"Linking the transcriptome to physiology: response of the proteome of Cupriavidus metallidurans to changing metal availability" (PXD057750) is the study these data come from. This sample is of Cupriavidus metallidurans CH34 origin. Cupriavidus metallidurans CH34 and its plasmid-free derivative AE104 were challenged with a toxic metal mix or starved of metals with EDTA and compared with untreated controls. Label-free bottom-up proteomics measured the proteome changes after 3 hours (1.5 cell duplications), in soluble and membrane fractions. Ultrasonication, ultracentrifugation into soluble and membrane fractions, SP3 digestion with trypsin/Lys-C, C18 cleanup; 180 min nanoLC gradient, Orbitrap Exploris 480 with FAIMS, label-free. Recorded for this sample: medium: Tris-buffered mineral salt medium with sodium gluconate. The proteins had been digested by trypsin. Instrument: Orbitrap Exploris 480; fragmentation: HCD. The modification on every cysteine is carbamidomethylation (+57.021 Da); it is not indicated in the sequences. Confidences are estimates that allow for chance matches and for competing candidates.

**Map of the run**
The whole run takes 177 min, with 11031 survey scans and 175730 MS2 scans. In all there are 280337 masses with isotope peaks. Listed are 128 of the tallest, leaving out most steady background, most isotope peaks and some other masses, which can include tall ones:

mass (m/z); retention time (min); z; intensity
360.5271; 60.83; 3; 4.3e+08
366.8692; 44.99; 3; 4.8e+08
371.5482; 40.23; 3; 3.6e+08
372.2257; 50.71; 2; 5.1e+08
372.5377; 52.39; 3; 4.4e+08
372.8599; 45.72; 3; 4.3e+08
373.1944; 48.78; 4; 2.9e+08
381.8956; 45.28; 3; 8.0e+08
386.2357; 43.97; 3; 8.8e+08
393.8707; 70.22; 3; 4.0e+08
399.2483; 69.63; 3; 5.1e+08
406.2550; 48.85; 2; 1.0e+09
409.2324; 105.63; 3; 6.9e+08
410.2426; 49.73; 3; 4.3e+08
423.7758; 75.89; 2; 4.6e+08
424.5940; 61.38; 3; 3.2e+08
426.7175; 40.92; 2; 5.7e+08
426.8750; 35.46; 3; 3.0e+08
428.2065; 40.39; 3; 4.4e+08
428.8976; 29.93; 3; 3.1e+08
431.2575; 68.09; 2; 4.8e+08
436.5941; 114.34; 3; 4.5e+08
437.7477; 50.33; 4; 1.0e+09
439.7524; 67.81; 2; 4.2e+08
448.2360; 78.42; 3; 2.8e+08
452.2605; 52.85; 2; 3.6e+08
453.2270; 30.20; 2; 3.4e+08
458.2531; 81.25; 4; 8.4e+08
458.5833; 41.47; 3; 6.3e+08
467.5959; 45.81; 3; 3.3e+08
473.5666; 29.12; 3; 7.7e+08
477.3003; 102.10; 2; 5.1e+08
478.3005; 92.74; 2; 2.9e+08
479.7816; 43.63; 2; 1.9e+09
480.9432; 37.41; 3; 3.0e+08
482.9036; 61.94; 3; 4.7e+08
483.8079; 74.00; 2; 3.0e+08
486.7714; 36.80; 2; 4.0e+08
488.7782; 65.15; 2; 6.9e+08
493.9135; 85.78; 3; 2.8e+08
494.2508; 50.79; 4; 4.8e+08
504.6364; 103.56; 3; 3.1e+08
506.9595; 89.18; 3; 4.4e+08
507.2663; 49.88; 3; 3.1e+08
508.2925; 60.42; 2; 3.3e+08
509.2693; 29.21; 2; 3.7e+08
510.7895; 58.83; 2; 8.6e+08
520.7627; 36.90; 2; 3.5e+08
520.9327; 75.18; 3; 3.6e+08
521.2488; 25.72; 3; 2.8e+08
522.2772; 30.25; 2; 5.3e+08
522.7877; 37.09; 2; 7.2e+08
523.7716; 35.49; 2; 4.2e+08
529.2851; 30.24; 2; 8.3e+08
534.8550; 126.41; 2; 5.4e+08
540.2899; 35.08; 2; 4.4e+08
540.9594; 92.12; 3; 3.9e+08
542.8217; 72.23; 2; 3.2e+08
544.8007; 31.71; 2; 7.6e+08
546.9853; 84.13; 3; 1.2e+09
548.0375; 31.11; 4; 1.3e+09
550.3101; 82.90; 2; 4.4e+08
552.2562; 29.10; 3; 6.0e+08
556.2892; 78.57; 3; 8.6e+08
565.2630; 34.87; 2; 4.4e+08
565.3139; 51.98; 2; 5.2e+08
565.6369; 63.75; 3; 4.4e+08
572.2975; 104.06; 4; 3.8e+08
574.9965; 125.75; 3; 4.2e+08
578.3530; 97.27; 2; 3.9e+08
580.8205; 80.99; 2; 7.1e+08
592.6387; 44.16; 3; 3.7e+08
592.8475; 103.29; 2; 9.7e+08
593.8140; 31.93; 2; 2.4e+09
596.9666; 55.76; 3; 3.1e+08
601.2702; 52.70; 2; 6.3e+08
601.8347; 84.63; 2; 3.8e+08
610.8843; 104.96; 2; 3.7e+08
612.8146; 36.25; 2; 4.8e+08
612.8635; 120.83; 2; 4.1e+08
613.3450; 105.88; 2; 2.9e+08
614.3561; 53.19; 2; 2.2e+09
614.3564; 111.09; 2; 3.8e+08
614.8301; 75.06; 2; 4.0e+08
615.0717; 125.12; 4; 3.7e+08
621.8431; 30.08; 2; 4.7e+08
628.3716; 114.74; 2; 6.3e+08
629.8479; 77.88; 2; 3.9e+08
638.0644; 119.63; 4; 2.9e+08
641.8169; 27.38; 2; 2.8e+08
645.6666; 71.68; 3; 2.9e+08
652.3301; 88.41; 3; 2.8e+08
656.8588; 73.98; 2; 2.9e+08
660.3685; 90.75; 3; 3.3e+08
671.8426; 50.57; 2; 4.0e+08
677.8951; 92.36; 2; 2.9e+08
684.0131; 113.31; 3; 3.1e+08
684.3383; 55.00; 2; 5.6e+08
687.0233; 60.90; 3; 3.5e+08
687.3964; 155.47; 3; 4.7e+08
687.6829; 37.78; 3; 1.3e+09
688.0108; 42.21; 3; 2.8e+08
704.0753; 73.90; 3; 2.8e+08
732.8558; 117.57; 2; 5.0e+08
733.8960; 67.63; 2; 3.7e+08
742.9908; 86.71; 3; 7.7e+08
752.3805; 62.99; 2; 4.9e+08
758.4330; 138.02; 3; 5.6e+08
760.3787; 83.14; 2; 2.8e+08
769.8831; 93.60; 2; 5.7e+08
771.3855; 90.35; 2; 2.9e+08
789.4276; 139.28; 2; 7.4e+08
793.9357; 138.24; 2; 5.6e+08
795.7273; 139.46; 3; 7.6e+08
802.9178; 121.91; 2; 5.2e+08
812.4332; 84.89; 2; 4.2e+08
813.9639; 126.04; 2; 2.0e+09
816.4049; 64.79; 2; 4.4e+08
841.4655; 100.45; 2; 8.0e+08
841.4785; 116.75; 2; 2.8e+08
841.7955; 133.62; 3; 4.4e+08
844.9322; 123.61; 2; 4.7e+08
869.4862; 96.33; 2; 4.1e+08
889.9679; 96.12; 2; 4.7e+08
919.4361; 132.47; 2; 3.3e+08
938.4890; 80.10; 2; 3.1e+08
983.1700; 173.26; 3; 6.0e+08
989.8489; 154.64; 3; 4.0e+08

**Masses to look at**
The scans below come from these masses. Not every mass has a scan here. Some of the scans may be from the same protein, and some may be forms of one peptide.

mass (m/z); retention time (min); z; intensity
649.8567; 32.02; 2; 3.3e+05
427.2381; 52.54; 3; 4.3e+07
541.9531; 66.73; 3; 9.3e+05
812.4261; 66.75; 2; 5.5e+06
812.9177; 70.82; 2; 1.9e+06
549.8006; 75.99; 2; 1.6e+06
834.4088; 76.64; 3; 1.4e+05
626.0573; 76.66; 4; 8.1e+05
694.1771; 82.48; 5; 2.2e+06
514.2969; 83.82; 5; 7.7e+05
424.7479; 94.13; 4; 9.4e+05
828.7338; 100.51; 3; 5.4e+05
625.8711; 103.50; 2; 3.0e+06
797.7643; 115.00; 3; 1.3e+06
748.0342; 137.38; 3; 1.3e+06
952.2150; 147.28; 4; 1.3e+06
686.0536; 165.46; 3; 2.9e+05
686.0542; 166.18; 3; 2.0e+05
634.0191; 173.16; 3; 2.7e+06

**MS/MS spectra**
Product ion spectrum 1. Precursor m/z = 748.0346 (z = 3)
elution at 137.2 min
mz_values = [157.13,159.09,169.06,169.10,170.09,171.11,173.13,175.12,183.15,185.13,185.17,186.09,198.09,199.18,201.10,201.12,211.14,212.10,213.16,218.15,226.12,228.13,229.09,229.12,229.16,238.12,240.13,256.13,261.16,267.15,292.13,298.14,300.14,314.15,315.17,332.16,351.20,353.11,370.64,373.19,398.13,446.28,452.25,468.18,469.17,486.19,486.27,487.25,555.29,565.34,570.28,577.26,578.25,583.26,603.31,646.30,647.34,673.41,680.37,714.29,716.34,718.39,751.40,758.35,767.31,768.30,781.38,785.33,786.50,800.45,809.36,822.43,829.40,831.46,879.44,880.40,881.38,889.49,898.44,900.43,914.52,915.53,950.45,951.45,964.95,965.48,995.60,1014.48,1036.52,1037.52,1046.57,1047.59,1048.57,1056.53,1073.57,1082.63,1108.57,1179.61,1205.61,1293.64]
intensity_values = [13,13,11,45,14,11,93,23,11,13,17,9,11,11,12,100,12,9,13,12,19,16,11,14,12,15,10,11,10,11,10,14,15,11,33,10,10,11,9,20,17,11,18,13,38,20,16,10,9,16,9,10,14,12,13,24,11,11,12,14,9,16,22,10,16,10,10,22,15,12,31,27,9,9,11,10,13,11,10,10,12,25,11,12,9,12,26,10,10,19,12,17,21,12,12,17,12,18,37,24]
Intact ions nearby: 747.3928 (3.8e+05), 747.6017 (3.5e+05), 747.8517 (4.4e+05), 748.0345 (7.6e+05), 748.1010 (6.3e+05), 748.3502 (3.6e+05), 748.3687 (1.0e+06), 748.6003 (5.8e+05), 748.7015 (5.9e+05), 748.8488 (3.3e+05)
Leading candidate: DIPAGFLCYPASQAADITGFK (prob. 99%)
Source protein: Tryptophan--tRNA ligase (trpS, Q1LRA0)
What each peak is: a2 = 201.12, y12 = 1205.61, y8 = 822.43, y7 = 751.40, y10 = 1037.52, y4 = 452.25, y5 = 565.34, b2 = 229.12, y12^2 = 603.31, y6 = 680.37, y11 = 1108.57, y18-NH3^2 = 950.45, y3 = 351.20

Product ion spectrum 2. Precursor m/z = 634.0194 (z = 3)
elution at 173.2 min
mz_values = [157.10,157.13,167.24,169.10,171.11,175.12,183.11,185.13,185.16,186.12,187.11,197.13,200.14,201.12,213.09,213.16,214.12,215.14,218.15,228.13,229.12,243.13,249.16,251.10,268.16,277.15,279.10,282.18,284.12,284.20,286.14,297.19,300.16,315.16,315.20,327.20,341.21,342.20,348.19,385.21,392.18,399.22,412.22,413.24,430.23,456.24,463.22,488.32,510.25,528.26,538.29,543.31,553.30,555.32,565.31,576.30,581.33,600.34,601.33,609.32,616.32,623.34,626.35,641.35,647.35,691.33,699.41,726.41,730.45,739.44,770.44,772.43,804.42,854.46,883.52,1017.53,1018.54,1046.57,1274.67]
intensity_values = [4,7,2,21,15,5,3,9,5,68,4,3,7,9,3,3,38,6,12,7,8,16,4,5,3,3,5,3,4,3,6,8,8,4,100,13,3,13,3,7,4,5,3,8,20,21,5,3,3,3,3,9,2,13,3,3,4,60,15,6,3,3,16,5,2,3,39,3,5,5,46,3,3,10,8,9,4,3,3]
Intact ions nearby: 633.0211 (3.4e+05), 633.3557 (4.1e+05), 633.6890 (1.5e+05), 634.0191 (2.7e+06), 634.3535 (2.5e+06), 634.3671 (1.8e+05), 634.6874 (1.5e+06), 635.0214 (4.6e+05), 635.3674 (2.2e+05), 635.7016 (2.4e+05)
Leading candidate: NVLEVALDYLAVGIDPAK (prob. 99%)
Source protein: Tryptophan--tRNA ligase (trpS, Q1LRA0)
What each peak is: y3 = 315.20, a2 = 186.12, y6 = 600.34, y8 = 770.44, y7 = 699.41, b2 = 214.12, b4 = 456.24, int(PA) = 169.10, y4 = 430.23, int(LE) = 243.13, b6 = 626.35, int(VA) = 171.11, int(VLE) = 342.20, b3 = 327.20, b5 = 555.32, y2 = 218.15, b8 = 854.46, y5 = 543.31, y2-NH3 = 201.12, int(AL) = 185.13, b9 = 1017.53, int(EV) = 229.12, y9 = 883.52, int(EVA) = 300.16, y3-H2O = 297.19, int(LEVA) = 413.24, int(AVG) = 228.13, y2-H2O = 200.14, int(VGID) = 385.21, int(AL-CO) = 157.13, int(LE-CO) = 215.14, int(GID) = 286.14, b6-NH3 = 609.32, int(VALD) = 399.22, b7 = 739.44, int(ALDY) = 463.22, int(DY-CO) = 251.10, int(DY) = 279.10, int(VL-CO) = 185.16, int(LDY) = 392.18, int(VG) = 157.10, int(DPA) = 284.12, int(YL-CO) = 249.16, y4-H2O = 412.22, int(VL) = 213.16, int(YLA) = 348.19, int(VAL) = 284.20, b5-NH3 = 538.29, int(YL) = 277.15, int(DP) = 213.09

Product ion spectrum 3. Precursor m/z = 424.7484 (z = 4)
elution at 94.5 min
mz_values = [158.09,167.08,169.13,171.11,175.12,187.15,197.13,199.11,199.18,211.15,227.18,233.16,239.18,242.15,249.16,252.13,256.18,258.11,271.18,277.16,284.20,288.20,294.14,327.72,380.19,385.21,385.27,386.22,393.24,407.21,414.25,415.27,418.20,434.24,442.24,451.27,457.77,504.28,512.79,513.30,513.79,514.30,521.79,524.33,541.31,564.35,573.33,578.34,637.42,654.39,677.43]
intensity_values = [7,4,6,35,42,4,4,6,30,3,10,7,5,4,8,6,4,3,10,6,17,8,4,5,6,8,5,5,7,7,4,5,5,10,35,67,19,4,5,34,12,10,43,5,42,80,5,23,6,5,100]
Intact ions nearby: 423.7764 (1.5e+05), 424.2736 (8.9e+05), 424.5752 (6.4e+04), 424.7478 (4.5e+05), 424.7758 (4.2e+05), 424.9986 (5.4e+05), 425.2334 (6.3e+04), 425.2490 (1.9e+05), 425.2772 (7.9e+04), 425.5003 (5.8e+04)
Leading candidate: RVEGVLQEMLRPIR (prob. 99%)
Source protein: Tryptophan--tRNA ligase (trpS, Q1LRA0)
What each peak is: y8^2 = 521.79, b5 = 541.31, y1 = 175.12, b4 = 442.24, y9^2 = 578.34, y7^2 = 457.77, y2 = 288.20, y6^2 = 393.24, y1-NH3 = 158.09, y5-NH3 = 637.42, y4-NH3 = 524.33, b6 = 654.39, y8-H2O^2 = 512.79, y5^2 = 327.72, b2 = 256.18
Further peaks fit a co-eluting peptide: GILLYLR/2 at m/z 424.27, with b2 = 171.11, b3 = 284.20, y3 = 451.27, y4 = 564.35, y5 = 677.43

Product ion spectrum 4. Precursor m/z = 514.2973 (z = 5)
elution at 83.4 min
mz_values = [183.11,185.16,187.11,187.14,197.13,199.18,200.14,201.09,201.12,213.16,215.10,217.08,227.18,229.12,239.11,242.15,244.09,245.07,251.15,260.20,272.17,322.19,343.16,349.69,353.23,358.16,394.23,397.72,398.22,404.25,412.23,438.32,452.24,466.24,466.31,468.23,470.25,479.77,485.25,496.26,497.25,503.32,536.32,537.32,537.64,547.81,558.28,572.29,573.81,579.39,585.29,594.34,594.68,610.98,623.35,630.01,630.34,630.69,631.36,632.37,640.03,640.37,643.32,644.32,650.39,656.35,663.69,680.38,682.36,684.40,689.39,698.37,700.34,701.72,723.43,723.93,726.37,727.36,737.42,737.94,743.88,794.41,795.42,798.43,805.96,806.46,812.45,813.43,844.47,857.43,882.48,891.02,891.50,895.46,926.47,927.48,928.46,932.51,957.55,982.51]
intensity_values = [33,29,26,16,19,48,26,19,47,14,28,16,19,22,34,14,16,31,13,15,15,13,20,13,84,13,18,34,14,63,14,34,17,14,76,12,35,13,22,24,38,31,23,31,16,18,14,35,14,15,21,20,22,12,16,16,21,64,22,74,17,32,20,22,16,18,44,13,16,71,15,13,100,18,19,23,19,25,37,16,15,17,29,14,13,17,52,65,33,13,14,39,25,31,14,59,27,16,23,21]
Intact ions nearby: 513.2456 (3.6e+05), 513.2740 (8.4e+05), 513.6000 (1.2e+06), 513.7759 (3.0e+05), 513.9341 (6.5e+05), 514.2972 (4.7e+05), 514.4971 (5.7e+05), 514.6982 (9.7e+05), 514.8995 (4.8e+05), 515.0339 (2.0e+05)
Leading candidate: RPVILTGDRPTGPLHLGHFVGSLK (prob. 99%)
Source protein: Tryptophan--tRNA ligase (trpS, Q1LRA0)
What each peak is: b3 = 353.23, b4 = 466.31, b12^2 = 632.37, y4 = 404.25, y19^3 = 663.69, b17^2 = 891.02, b14^2 = 737.42, a4 = 438.32, y8 = 844.47, b18^3 13C = 640.37, y5 = 503.32, y9 = 957.55, y18^3 13C = 630.34, b17^3 = 594.34, y7^2 = 394.23, y10^2 = 547.81, b15^2 13C = 806.46, b18^3 = 640.03, b12-H2O^2 = 623.35, y6 = 650.39, b15^3 = 537.64, y18^3 = 630.01, b5 = 579.39, y2 = 260.20, int(RPTG) = 412.23, b15^2 = 805.96

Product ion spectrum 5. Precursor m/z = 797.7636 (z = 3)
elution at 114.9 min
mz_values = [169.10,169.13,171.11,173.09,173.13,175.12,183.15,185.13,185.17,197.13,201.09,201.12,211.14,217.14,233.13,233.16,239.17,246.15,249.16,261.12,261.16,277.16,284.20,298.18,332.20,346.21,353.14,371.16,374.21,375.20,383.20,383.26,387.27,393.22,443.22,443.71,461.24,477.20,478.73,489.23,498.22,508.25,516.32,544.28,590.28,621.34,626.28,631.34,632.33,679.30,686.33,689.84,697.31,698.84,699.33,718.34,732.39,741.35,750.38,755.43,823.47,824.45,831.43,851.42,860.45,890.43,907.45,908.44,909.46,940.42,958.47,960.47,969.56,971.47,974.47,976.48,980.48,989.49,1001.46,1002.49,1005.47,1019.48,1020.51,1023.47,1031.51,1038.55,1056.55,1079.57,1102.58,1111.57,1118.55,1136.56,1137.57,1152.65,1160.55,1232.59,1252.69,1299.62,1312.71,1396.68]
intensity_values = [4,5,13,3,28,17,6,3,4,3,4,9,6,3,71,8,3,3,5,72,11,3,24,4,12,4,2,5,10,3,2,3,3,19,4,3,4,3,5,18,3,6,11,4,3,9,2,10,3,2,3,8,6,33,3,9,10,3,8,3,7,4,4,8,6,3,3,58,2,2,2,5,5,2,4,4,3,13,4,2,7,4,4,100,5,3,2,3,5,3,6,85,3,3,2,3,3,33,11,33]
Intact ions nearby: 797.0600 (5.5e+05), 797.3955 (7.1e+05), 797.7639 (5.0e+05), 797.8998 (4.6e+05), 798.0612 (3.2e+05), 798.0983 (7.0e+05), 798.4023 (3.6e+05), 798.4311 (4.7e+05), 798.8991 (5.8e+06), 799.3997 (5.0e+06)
Leading candidate: AVLVPVGEDQAPLIEQTN(deam)EIVR (prob. 90%)
Source protein: Tryptophan--tRNA ligase (trpS, Q1LRA0)
What each peak is: b3 = 284.20, y1 = 175.12, b2 = 171.11, y8 = 989.49, y4 = 516.32, y11 = 1312.71, y6 = 732.39, y5 = 631.34, y7 = 860.45, y9 = 1102.58, b4 = 383.26, y3 = 387.27, b11 = 1079.57, y8-H2O = 971.47

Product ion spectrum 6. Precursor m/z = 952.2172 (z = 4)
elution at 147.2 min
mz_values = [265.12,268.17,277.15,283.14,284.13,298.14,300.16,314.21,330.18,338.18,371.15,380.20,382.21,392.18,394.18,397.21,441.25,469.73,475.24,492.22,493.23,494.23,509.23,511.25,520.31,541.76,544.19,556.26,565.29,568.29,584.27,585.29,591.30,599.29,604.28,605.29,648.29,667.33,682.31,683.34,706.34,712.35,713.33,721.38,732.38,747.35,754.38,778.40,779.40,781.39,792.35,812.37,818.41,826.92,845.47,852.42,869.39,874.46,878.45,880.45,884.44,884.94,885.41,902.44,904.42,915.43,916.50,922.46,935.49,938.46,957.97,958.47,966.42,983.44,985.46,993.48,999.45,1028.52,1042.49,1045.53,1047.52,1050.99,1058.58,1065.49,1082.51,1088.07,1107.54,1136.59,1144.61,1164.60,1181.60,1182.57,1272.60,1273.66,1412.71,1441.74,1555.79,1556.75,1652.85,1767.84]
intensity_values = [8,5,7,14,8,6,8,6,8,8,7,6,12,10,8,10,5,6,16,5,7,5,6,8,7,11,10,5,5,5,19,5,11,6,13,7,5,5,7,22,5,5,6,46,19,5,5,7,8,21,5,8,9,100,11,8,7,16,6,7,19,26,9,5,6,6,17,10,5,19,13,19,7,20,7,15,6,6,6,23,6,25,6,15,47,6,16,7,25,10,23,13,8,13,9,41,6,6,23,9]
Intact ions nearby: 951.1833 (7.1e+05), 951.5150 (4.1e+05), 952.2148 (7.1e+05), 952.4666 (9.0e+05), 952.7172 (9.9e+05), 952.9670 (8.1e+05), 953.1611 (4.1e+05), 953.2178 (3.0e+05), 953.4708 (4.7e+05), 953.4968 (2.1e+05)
Leading candidate: VSDPGQVEGNVVFTYLDAFDPNPAEVEALKEHYR (prob. 99%)
Source protein: Tryptophan--tRNA ligase (trpS, Q1LRA0)
What each peak is: y14^2 = 826.92, b11 = 1082.51, y12^2 = 721.38, y12 = 1441.74, y15^2 13C = 884.94, y9 = 1144.61, y18^2 = 1050.99, y8 = 1045.53, b12 = 1181.60, y14 = 1652.85, b7 = 683.34, b10 = 983.44, y15^2 = 884.44, b6 = 584.27, y16^2 13C = 958.47, y5 = 732.38, y7 = 916.50, y3 = 475.24, y19^2 = 1107.54, b11-NH3 = 1065.49, y17^2 = 993.48, int(PGQ) = 283.14, y10 = 1273.66, y16^2 = 957.97, y4 = 604.28, y9^3 = 382.21, y6 = 845.47, int(YLD) = 392.18, int(PAEV) = 397.21, y14-NH3^2 = 818.41, y15 = 1767.84, b8 = 812.37, int(LDA) = 300.16, int(TY) = 265.12, y2 = 338.18, int(VFTY) = 511.25, b3-H2O = 284.13, y13^2 = 778.40, b10-NH3 = 966.42, int(YL) = 277.15, b9 = 869.39, y18-NH3^2 = 1042.49, int(PAE) = 298.14, int(PNPA) = 380.20, y8-NH3 = 1028.52, y13 = 1555.79

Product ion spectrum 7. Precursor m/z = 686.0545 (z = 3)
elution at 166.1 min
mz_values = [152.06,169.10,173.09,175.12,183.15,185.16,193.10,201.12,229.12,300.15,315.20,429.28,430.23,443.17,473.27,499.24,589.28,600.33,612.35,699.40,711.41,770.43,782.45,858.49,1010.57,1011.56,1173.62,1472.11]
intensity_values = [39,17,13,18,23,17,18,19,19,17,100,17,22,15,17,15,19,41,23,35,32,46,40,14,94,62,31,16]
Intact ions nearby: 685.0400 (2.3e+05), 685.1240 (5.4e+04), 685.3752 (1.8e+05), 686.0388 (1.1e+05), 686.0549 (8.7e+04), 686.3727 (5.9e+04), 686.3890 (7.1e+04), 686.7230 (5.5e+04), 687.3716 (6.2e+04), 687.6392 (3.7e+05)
Against scan 2, this peptide measures about 156.11 Da heavier. Recurring here: scan 2's y3, y4, y6 and y7. Shifted by that mass: that scan's b4 to 612.35 (b5 here), b5 to 711.41 (b6 here), b6 to 782.45 (b7 here), b8 to 1010.57 (b9 here), b9 to 1173.62 (b10 here).
Leading candidate: RNVLEVALDYLAVGIDPAK (prob. 99%)
Source protein: Tryptophan--tRNA ligase (trpS, Q1LRA0)
What each peak is: y3 = 315.20, b9 = 1010.57, y6 = 600.33, b7 = 782.45, y7 = 699.40, b6 = 711.41, b10 = 1173.62, b5 = 612.35, y4 = 430.23, y2-NH3 = 201.12, int(EV) = 229.12, int(EVA) = 300.15, int(PA) = 169.10

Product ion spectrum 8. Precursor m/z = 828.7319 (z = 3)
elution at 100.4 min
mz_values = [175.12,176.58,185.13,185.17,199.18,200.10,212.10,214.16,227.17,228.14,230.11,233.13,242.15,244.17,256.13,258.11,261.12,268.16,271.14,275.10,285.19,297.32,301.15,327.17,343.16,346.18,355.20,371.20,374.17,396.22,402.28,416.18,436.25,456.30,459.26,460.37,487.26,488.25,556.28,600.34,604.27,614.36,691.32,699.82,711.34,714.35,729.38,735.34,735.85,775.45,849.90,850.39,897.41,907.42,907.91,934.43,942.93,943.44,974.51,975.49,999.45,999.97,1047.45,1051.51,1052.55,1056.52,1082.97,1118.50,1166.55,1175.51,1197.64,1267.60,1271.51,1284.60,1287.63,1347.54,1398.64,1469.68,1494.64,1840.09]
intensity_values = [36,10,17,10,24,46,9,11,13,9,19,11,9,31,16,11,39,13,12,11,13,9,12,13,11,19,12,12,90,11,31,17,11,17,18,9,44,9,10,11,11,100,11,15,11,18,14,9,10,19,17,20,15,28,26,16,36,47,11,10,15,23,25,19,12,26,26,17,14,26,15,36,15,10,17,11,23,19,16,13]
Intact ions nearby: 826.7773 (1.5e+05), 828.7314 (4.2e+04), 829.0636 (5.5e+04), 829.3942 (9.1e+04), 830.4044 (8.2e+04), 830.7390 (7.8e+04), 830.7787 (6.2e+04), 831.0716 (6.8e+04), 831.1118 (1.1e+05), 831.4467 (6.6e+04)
Leading candidate: (pyro)-QYVLLADTQAMTDNAHDPDKVR (prob. 99%)
Source protein: Tryptophan--tRNA ligase (trpS, Q1LRA0)
What each peak is: y5 = 614.36, b3 = 374.17, y17^2 13C = 943.44, b4 = 487.26, y11 = 1267.60, y17^2 = 942.93, y1 = 175.12, y3 = 402.28, y12 = 1398.64, y15^2 13C = 850.39, a3 = 346.18, y13 = 1469.68, a4 = 459.26, int(ADTQ) = 416.18, y15^2 = 849.90, y12^2 = 699.82, y6 = 729.38, y10 = 1166.55, int(TQA) = 301.15, b5 = 600.34, b2 = 275.10, y12-NH3^2 = 691.32, y13^2 13C = 735.85, y13^2 = 735.34

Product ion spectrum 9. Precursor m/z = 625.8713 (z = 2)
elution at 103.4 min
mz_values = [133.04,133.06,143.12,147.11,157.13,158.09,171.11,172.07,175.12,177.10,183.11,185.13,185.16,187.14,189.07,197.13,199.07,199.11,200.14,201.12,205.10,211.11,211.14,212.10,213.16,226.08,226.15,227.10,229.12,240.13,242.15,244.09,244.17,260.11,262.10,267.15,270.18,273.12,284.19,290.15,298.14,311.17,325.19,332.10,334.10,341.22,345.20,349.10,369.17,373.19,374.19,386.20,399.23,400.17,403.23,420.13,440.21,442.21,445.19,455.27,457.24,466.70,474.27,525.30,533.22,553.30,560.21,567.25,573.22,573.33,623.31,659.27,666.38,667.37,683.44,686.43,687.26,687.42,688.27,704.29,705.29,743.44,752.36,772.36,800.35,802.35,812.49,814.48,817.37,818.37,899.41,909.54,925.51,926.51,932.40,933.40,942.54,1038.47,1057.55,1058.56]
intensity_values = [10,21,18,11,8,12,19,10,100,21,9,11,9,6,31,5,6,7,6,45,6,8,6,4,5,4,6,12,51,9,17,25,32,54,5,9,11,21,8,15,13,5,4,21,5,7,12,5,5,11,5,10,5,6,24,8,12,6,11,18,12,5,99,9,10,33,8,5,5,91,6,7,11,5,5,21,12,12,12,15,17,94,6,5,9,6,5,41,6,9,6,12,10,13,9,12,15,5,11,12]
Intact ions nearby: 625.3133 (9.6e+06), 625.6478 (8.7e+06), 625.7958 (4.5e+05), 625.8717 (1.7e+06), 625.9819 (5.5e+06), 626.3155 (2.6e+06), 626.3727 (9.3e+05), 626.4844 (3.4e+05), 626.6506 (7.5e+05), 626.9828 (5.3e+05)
Leading candidate: EVLPEAAALIPK (prob. 75%)
Source protein: Tryptophan--tRNA ligase (trpS, Q1LRA0), if the peptide is right
What each peak is: b2 = 229.12, a2 = 201.12, y2 = 244.17, y9^2 = 455.27, y9 = 909.54, y1 = 147.11, b2-H2O = 211.11, y2-H2O = 226.15, y8 = 812.49, y7 = 683.44

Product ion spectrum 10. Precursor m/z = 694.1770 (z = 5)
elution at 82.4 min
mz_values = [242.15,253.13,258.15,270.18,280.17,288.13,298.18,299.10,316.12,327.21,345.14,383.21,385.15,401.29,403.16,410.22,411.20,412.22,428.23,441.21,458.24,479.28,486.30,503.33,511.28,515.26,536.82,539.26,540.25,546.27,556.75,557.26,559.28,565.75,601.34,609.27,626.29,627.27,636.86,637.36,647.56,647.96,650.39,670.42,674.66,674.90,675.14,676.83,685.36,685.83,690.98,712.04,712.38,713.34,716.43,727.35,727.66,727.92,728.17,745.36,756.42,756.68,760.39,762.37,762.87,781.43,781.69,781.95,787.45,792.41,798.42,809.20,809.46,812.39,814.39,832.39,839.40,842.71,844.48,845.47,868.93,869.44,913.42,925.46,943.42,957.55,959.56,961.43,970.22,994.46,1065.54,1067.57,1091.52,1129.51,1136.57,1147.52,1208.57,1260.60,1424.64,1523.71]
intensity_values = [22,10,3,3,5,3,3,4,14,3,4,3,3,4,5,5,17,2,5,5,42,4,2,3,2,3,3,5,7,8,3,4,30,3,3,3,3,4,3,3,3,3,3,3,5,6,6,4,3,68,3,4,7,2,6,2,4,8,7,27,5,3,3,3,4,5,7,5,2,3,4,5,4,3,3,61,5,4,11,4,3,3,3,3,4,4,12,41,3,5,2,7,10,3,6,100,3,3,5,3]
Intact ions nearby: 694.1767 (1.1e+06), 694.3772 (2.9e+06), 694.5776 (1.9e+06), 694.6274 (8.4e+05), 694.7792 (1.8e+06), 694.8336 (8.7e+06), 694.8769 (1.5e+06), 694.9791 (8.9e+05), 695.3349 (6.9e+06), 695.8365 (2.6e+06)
Compared with scan 4, the neutral mass is about 899.40 Da heavier. The peaks in common include that scan's y5, y6, y8 and y9.
Leading candidate: TDQTNPDKRPVILTGDRPTGPLHLGHFVGSLK (prob. 60%)
Source protein: Tryptophan--tRNA ligase (trpS, Q1LRA0), if the peptide is right
What each peak is: y8 = 844.48, b14-H2O^2 = 781.43, y9^2 = 479.28, y9 = 957.55, b3 = 345.14, y6 = 650.39, y5 = 503.33, y7 = 787.45
Further peaks fit a co-eluting peptide: QIWESWTPADR/2 at m/z 694.83, with b2 = 242.15, b3 = 428.23, y4 = 458.24, y5 = 559.28, y6 = 745.36, y7 = 832.39, y8 = 961.43, y9 = 1147.52, y10 = 1260.60

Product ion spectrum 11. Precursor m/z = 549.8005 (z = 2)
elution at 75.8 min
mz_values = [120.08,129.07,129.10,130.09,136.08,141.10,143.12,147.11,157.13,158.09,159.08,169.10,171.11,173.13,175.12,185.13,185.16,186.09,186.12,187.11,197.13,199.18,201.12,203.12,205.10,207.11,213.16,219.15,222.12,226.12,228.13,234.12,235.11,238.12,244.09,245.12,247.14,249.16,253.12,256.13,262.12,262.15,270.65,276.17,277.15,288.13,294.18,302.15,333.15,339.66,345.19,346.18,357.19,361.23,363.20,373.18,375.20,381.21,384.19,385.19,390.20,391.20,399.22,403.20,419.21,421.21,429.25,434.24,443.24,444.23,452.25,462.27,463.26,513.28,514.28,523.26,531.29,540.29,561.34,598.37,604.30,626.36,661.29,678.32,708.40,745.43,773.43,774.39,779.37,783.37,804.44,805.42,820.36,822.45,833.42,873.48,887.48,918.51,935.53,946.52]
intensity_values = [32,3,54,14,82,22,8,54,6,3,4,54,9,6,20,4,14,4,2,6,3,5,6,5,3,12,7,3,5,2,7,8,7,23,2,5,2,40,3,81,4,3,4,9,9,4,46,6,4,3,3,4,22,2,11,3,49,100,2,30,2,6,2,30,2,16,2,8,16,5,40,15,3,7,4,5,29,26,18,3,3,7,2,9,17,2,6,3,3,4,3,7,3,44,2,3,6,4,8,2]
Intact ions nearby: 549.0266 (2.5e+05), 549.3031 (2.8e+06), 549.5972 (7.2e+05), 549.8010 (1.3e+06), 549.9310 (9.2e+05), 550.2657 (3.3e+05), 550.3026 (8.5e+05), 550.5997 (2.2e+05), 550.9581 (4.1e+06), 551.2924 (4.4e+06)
Leading candidate: YLNFVTVSR (prob. 99%)
Source protein: Tryptophan--tRNA ligase (trpS, Q1LRA0)
What each peak is: immonium Y = 136.08, int(LNF) = 375.20, y7 = 822.45, a2 = 249.16, immonium F = 120.08, y1 = 175.12, y5 = 561.34, y6 = 708.40, y4 = 462.27, a3 = 363.20, b2 = 277.15, y8 = 935.53, y7-NH3 = 805.42, b3 = 391.20, y2-NH3 = 245.12, y8-NH3 = 918.51, y2 = 262.15, y1-NH3 = 158.09, b3-H2O = 373.18, y7-H2O = 804.44, y3 = 361.23

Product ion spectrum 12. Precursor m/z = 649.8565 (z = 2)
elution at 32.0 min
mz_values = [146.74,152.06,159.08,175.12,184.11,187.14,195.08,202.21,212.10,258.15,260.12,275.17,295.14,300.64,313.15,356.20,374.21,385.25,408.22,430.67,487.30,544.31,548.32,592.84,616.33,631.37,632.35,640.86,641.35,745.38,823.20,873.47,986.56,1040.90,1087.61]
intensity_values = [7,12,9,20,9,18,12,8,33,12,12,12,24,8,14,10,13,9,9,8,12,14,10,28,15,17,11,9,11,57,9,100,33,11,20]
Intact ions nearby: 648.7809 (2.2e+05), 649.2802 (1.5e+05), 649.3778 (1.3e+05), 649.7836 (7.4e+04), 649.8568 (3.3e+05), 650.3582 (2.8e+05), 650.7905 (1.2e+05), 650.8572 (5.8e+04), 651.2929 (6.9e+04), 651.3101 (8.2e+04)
Leading candidate: NPTIKEEIQAR (prob. 99%)
Source protein: Tryptophan--tRNA ligase (trpS, Q1LRA0)
What each peak is: y7 = 873.47, y6 = 745.38, b2 = 212.10, y8 = 986.56, y10^2 = 592.84, b3-H2O = 295.14, y9 = 1087.61, y1 = 175.12, y5 = 616.33, b3 = 313.15, y9^2 = 544.31, y3 = 374.21, y4 = 487.30, int(KE) = 258.15, b2-NH3 = 195.08, p-H2O^2 13C = 641.35, y3-H2O = 356.20, b4-H2O = 408.22, a2 = 184.11, p-H2O^2 = 640.86

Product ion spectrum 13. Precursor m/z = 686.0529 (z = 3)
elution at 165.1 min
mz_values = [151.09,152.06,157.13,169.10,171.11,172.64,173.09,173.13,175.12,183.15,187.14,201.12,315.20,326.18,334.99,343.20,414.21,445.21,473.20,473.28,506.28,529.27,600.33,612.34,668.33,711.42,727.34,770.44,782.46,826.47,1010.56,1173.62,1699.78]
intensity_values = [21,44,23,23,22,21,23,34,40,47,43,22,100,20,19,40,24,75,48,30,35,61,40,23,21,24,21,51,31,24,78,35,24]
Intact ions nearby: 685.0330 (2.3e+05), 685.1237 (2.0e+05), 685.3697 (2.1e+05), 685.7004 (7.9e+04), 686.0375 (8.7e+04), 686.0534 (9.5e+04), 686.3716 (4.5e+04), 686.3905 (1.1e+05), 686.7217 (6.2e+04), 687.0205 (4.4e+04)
The same precursor as scan 7. The peaks in common include that scan's b5, b6, b7, b9, b10, y3 and y6.
Leading candidate: RNVLEVALDYLAVGIDPAK (prob. 90%)
Source protein: Tryptophan--tRNA ligase (trpS, Q1LRA0)
What each peak is: y3 = 315.20, b9 = 1010.56, y8 = 770.44, y6 = 600.33, b10 = 1173.62, b7 = 782.46, b6 = 711.42, b5 = 612.34, y2-NH3 = 201.12

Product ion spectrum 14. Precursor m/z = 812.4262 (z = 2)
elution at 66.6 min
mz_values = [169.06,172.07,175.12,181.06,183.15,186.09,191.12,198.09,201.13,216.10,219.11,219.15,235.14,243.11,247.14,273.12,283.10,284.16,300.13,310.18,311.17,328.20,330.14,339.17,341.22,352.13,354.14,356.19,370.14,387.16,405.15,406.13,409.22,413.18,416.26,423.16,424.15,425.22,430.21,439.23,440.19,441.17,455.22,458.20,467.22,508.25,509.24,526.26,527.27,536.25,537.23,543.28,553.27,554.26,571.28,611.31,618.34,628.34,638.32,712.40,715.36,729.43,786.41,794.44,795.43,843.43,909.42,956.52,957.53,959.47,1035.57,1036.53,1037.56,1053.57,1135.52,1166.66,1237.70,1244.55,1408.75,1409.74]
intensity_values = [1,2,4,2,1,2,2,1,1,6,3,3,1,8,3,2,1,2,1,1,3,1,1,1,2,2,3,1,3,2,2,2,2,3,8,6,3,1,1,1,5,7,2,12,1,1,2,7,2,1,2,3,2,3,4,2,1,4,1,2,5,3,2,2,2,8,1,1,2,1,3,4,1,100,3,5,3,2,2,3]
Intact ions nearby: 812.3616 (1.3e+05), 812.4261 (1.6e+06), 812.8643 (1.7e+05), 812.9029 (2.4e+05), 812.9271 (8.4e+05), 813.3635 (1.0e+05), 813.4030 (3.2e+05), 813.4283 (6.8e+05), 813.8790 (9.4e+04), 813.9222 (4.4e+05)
Leading candidate: SQGNAIPLGASPDQIR (prob. 99%)
Source protein: Tryptophan--tRNA ligase (trpS, Q1LRA0)
What each peak is: y10 = 1053.57, b5 = 458.20, int(GNA) = 243.11, y3 = 416.26, y8 = 843.43, b5-NH3 = 441.17, b2 = 216.10, y11 = 1166.66, b5-H2O = 440.19, y6 = 715.36, y10-NH3 = 1036.53, y5 = 628.34, y1 = 175.12, b6 = 571.28, b6-NH3 = 554.26, y12 = 1237.70, y10-H2O = 1035.57, b4-NH3 = 370.14, y7 = 786.41, b6-H2O = 553.27, int(GN) = 172.07, b4 = 387.16, b3 = 273.12, y14 = 1408.75, y5-NH3 = 611.31, int(QG) = 186.09, a5 = 430.21, y9 = 956.52, int(QGN) = 300.13, b2-H2O = 198.09, int(GNAI) = 356.19

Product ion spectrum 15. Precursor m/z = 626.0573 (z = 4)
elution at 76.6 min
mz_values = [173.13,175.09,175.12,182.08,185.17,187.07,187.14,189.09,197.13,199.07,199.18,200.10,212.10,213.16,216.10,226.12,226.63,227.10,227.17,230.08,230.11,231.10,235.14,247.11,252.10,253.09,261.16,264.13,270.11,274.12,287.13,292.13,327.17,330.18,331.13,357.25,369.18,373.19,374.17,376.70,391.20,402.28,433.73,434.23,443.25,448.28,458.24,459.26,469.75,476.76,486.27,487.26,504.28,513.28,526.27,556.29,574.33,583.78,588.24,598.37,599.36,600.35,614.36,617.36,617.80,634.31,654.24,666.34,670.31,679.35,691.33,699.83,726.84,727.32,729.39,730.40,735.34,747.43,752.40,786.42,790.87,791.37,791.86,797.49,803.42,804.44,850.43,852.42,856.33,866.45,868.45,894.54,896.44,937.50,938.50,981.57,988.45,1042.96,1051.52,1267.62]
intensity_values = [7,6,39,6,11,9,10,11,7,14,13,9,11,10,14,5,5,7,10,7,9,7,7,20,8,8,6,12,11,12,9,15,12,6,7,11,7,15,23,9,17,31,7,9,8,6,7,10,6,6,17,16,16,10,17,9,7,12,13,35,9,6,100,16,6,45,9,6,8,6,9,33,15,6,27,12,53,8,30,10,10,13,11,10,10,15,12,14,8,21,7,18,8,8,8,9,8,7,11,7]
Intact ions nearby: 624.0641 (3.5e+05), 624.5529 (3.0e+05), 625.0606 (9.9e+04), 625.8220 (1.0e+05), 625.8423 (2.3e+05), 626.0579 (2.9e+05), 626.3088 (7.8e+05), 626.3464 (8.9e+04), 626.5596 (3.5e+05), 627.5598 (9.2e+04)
Relative to scan 8, the neutral mass is about 17.03 Da heavier. The peaks in common include that scan's y1, y3, y5, y6, y11, y12^2 and y13^2. Shifted by that mass: scan 8's b2 to 292.13, b3 to 391.20, b4 to 504.28, b5 to 617.36.
Leading candidate: QYVLLADTQAMTDNAHDPDKVR (prob. 99%)
Source protein: Tryptophan--tRNA ligase (trpS, Q1LRA0)
What each peak is: y5 = 614.36, y13^2 = 735.34, y11^2 = 634.31, y1 = 175.12, y12^2 = 699.83, y3 = 402.28, y6 = 729.39, b3-NH3 = 374.17, y7 = 866.45, y9^2 = 526.27, b3 = 391.20, b4-H2O = 486.27, b4 = 504.28, b5 = 617.36, b4-NH3 = 487.26, b2 = 292.13, b3-H2O = 373.19, y13-NH3^2 = 726.84, int(LL-CO) = 199.18, y14-NH3^2 13C = 791.37, b2-H2O = 274.12, y10^2 = 583.78, a2 = 264.13, int(VL-CO) = 185.17, y9 = 1051.52, int(TQ-H2O) = 212.10, int(VL) = 213.16, y14-NH3^2 = 790.87, b7 = 803.42, int(LL) = 227.17, int(QA) = 200.10, b5-H2O = 599.36, int(AD) = 187.07, int(TQ) = 230.11, y8 13C = 938.50, int(HD) = 253.09, y8 = 937.50, int(TDN) = 331.13, y11 = 1267.62, int(DN) = 230.08, y7^2 = 433.73

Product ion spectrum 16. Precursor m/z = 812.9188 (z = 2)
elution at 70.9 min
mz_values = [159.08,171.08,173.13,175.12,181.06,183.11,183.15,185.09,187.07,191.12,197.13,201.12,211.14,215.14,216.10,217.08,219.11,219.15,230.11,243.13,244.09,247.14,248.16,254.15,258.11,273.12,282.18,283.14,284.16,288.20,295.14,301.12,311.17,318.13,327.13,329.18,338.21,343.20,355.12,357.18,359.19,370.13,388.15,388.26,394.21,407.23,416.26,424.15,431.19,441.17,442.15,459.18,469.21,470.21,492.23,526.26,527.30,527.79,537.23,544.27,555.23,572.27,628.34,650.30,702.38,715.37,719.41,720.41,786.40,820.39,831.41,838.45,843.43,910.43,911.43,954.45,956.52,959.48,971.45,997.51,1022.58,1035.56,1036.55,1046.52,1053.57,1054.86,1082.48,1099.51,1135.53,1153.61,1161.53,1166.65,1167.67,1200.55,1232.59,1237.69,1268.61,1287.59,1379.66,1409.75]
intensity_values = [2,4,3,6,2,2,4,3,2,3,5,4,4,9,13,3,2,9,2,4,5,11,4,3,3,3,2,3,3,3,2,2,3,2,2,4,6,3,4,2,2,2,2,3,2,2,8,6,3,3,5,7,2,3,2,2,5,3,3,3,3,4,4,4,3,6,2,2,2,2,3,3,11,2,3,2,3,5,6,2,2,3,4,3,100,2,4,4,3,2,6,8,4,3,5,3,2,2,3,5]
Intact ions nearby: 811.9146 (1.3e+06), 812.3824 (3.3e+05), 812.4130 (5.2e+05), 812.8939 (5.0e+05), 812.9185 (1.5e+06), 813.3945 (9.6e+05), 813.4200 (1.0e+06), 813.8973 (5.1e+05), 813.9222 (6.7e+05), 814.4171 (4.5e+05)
Against scan 14, this peptide measures about 0.99 Da heavier. Recurring here: scan 14's y5, y6, y7, y8, y9, y10, y11 and y12. Moved by the same mass: that scan's b4 to 388.15, b5 to 459.18, b6 to 572.27, y14 to 1409.75.
Leading candidate: SQGN(deam)AIPLGASPDQIR (prob. 99%)
Source protein: Tryptophan--tRNA ligase (trpS, Q1LRA0)
What each peak is: y10 = 1053.57, b2 = 216.10, y8 = 843.43, y11 = 1166.65, y3 = 416.26, b5 = 459.18, y1 = 175.12, y6 = 715.37, b5-NH3 = 442.15, int(DQ) = 244.09, y14 = 1409.75, y10-NH3 = 1036.55, y5 = 628.34, int(IP-CO) = 183.15, b6 = 572.27, int(LGAS) = 329.18, int(IP) = 211.14, b5-H2O = 441.17, a6 = 544.27, b3 = 273.12, y2 = 288.20, y10-H2O = 1035.56, y9 = 956.52, a5 = 431.19, b6-NH3 = 555.23, y12 = 1237.69, int(SP) = 185.09, int(QGN(deam)) = 301.12, int(DQI) = 357.18, int(N(deam)A) = 187.07, b4-H2O = 370.13, int(AIP) = 282.18, b4 = 388.15, int(AS) = 159.08, y7 = 786.40, b11 = 997.51

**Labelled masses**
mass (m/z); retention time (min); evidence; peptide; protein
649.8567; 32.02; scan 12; NPTIKEEIQAR; trpS
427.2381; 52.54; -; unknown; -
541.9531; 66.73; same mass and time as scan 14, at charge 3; SQGNAIPLGASPDQIR; trpS
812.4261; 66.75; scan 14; SQGNAIPLGASPDQIR; trpS
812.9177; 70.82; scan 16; SQGN(deam)AIPLGASPDQIR; trpS
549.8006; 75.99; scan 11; YLNFVTVSR; trpS
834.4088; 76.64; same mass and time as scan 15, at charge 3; QYVLLADTQAMTDNAHDPDKVR; trpS
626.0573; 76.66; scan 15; QYVLLADTQAMTDNAHDPDKVR; trpS
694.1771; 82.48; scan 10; TDQTNPDKRPVILTGDRPTGPLHLGHFVGSLK (uncertain); trpS, if the peptide is right
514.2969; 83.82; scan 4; RPVILTGDRPTGPLHLGHFVGSLK; trpS
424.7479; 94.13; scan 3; RVEGVLQEMLRPIR; trpS
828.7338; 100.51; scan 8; (pyro)-QYVLLADTQAMTDNAHDPDKVR; trpS
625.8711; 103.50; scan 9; EVLPEAAALIPK (uncertain); trpS, if the peptide is right
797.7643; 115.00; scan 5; AVLVPVGEDQAPLIEQTN(deam)EIVR; trpS
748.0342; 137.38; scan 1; DIPAGFLCYPASQAADITGFK; trpS
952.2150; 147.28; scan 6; VSDPGQVEGNVVFTYLDAFDPNPAEVEALKEHYR; trpS
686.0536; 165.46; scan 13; RNVLEVALDYLAVGIDPAK; trpS
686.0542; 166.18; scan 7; RNVLEVALDYLAVGIDPAK; trpS
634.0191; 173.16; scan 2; NVLEVALDYLAVGIDPAK; trpS

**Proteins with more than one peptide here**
- Scans 1, 2, 3, 4, 5, 6, 7, 8, 11, 12, 13, 14, 15 and 16: 11 peptides of Tryptophan--tRNA ligase (trpS, Q1LRA0). These scans cover residues 10-33, 44-84, 103-111, 115-125, 130-172, 208-223, 238-271 and 283-296 of its 342 residues. Scans 9 and 10 may belong here too.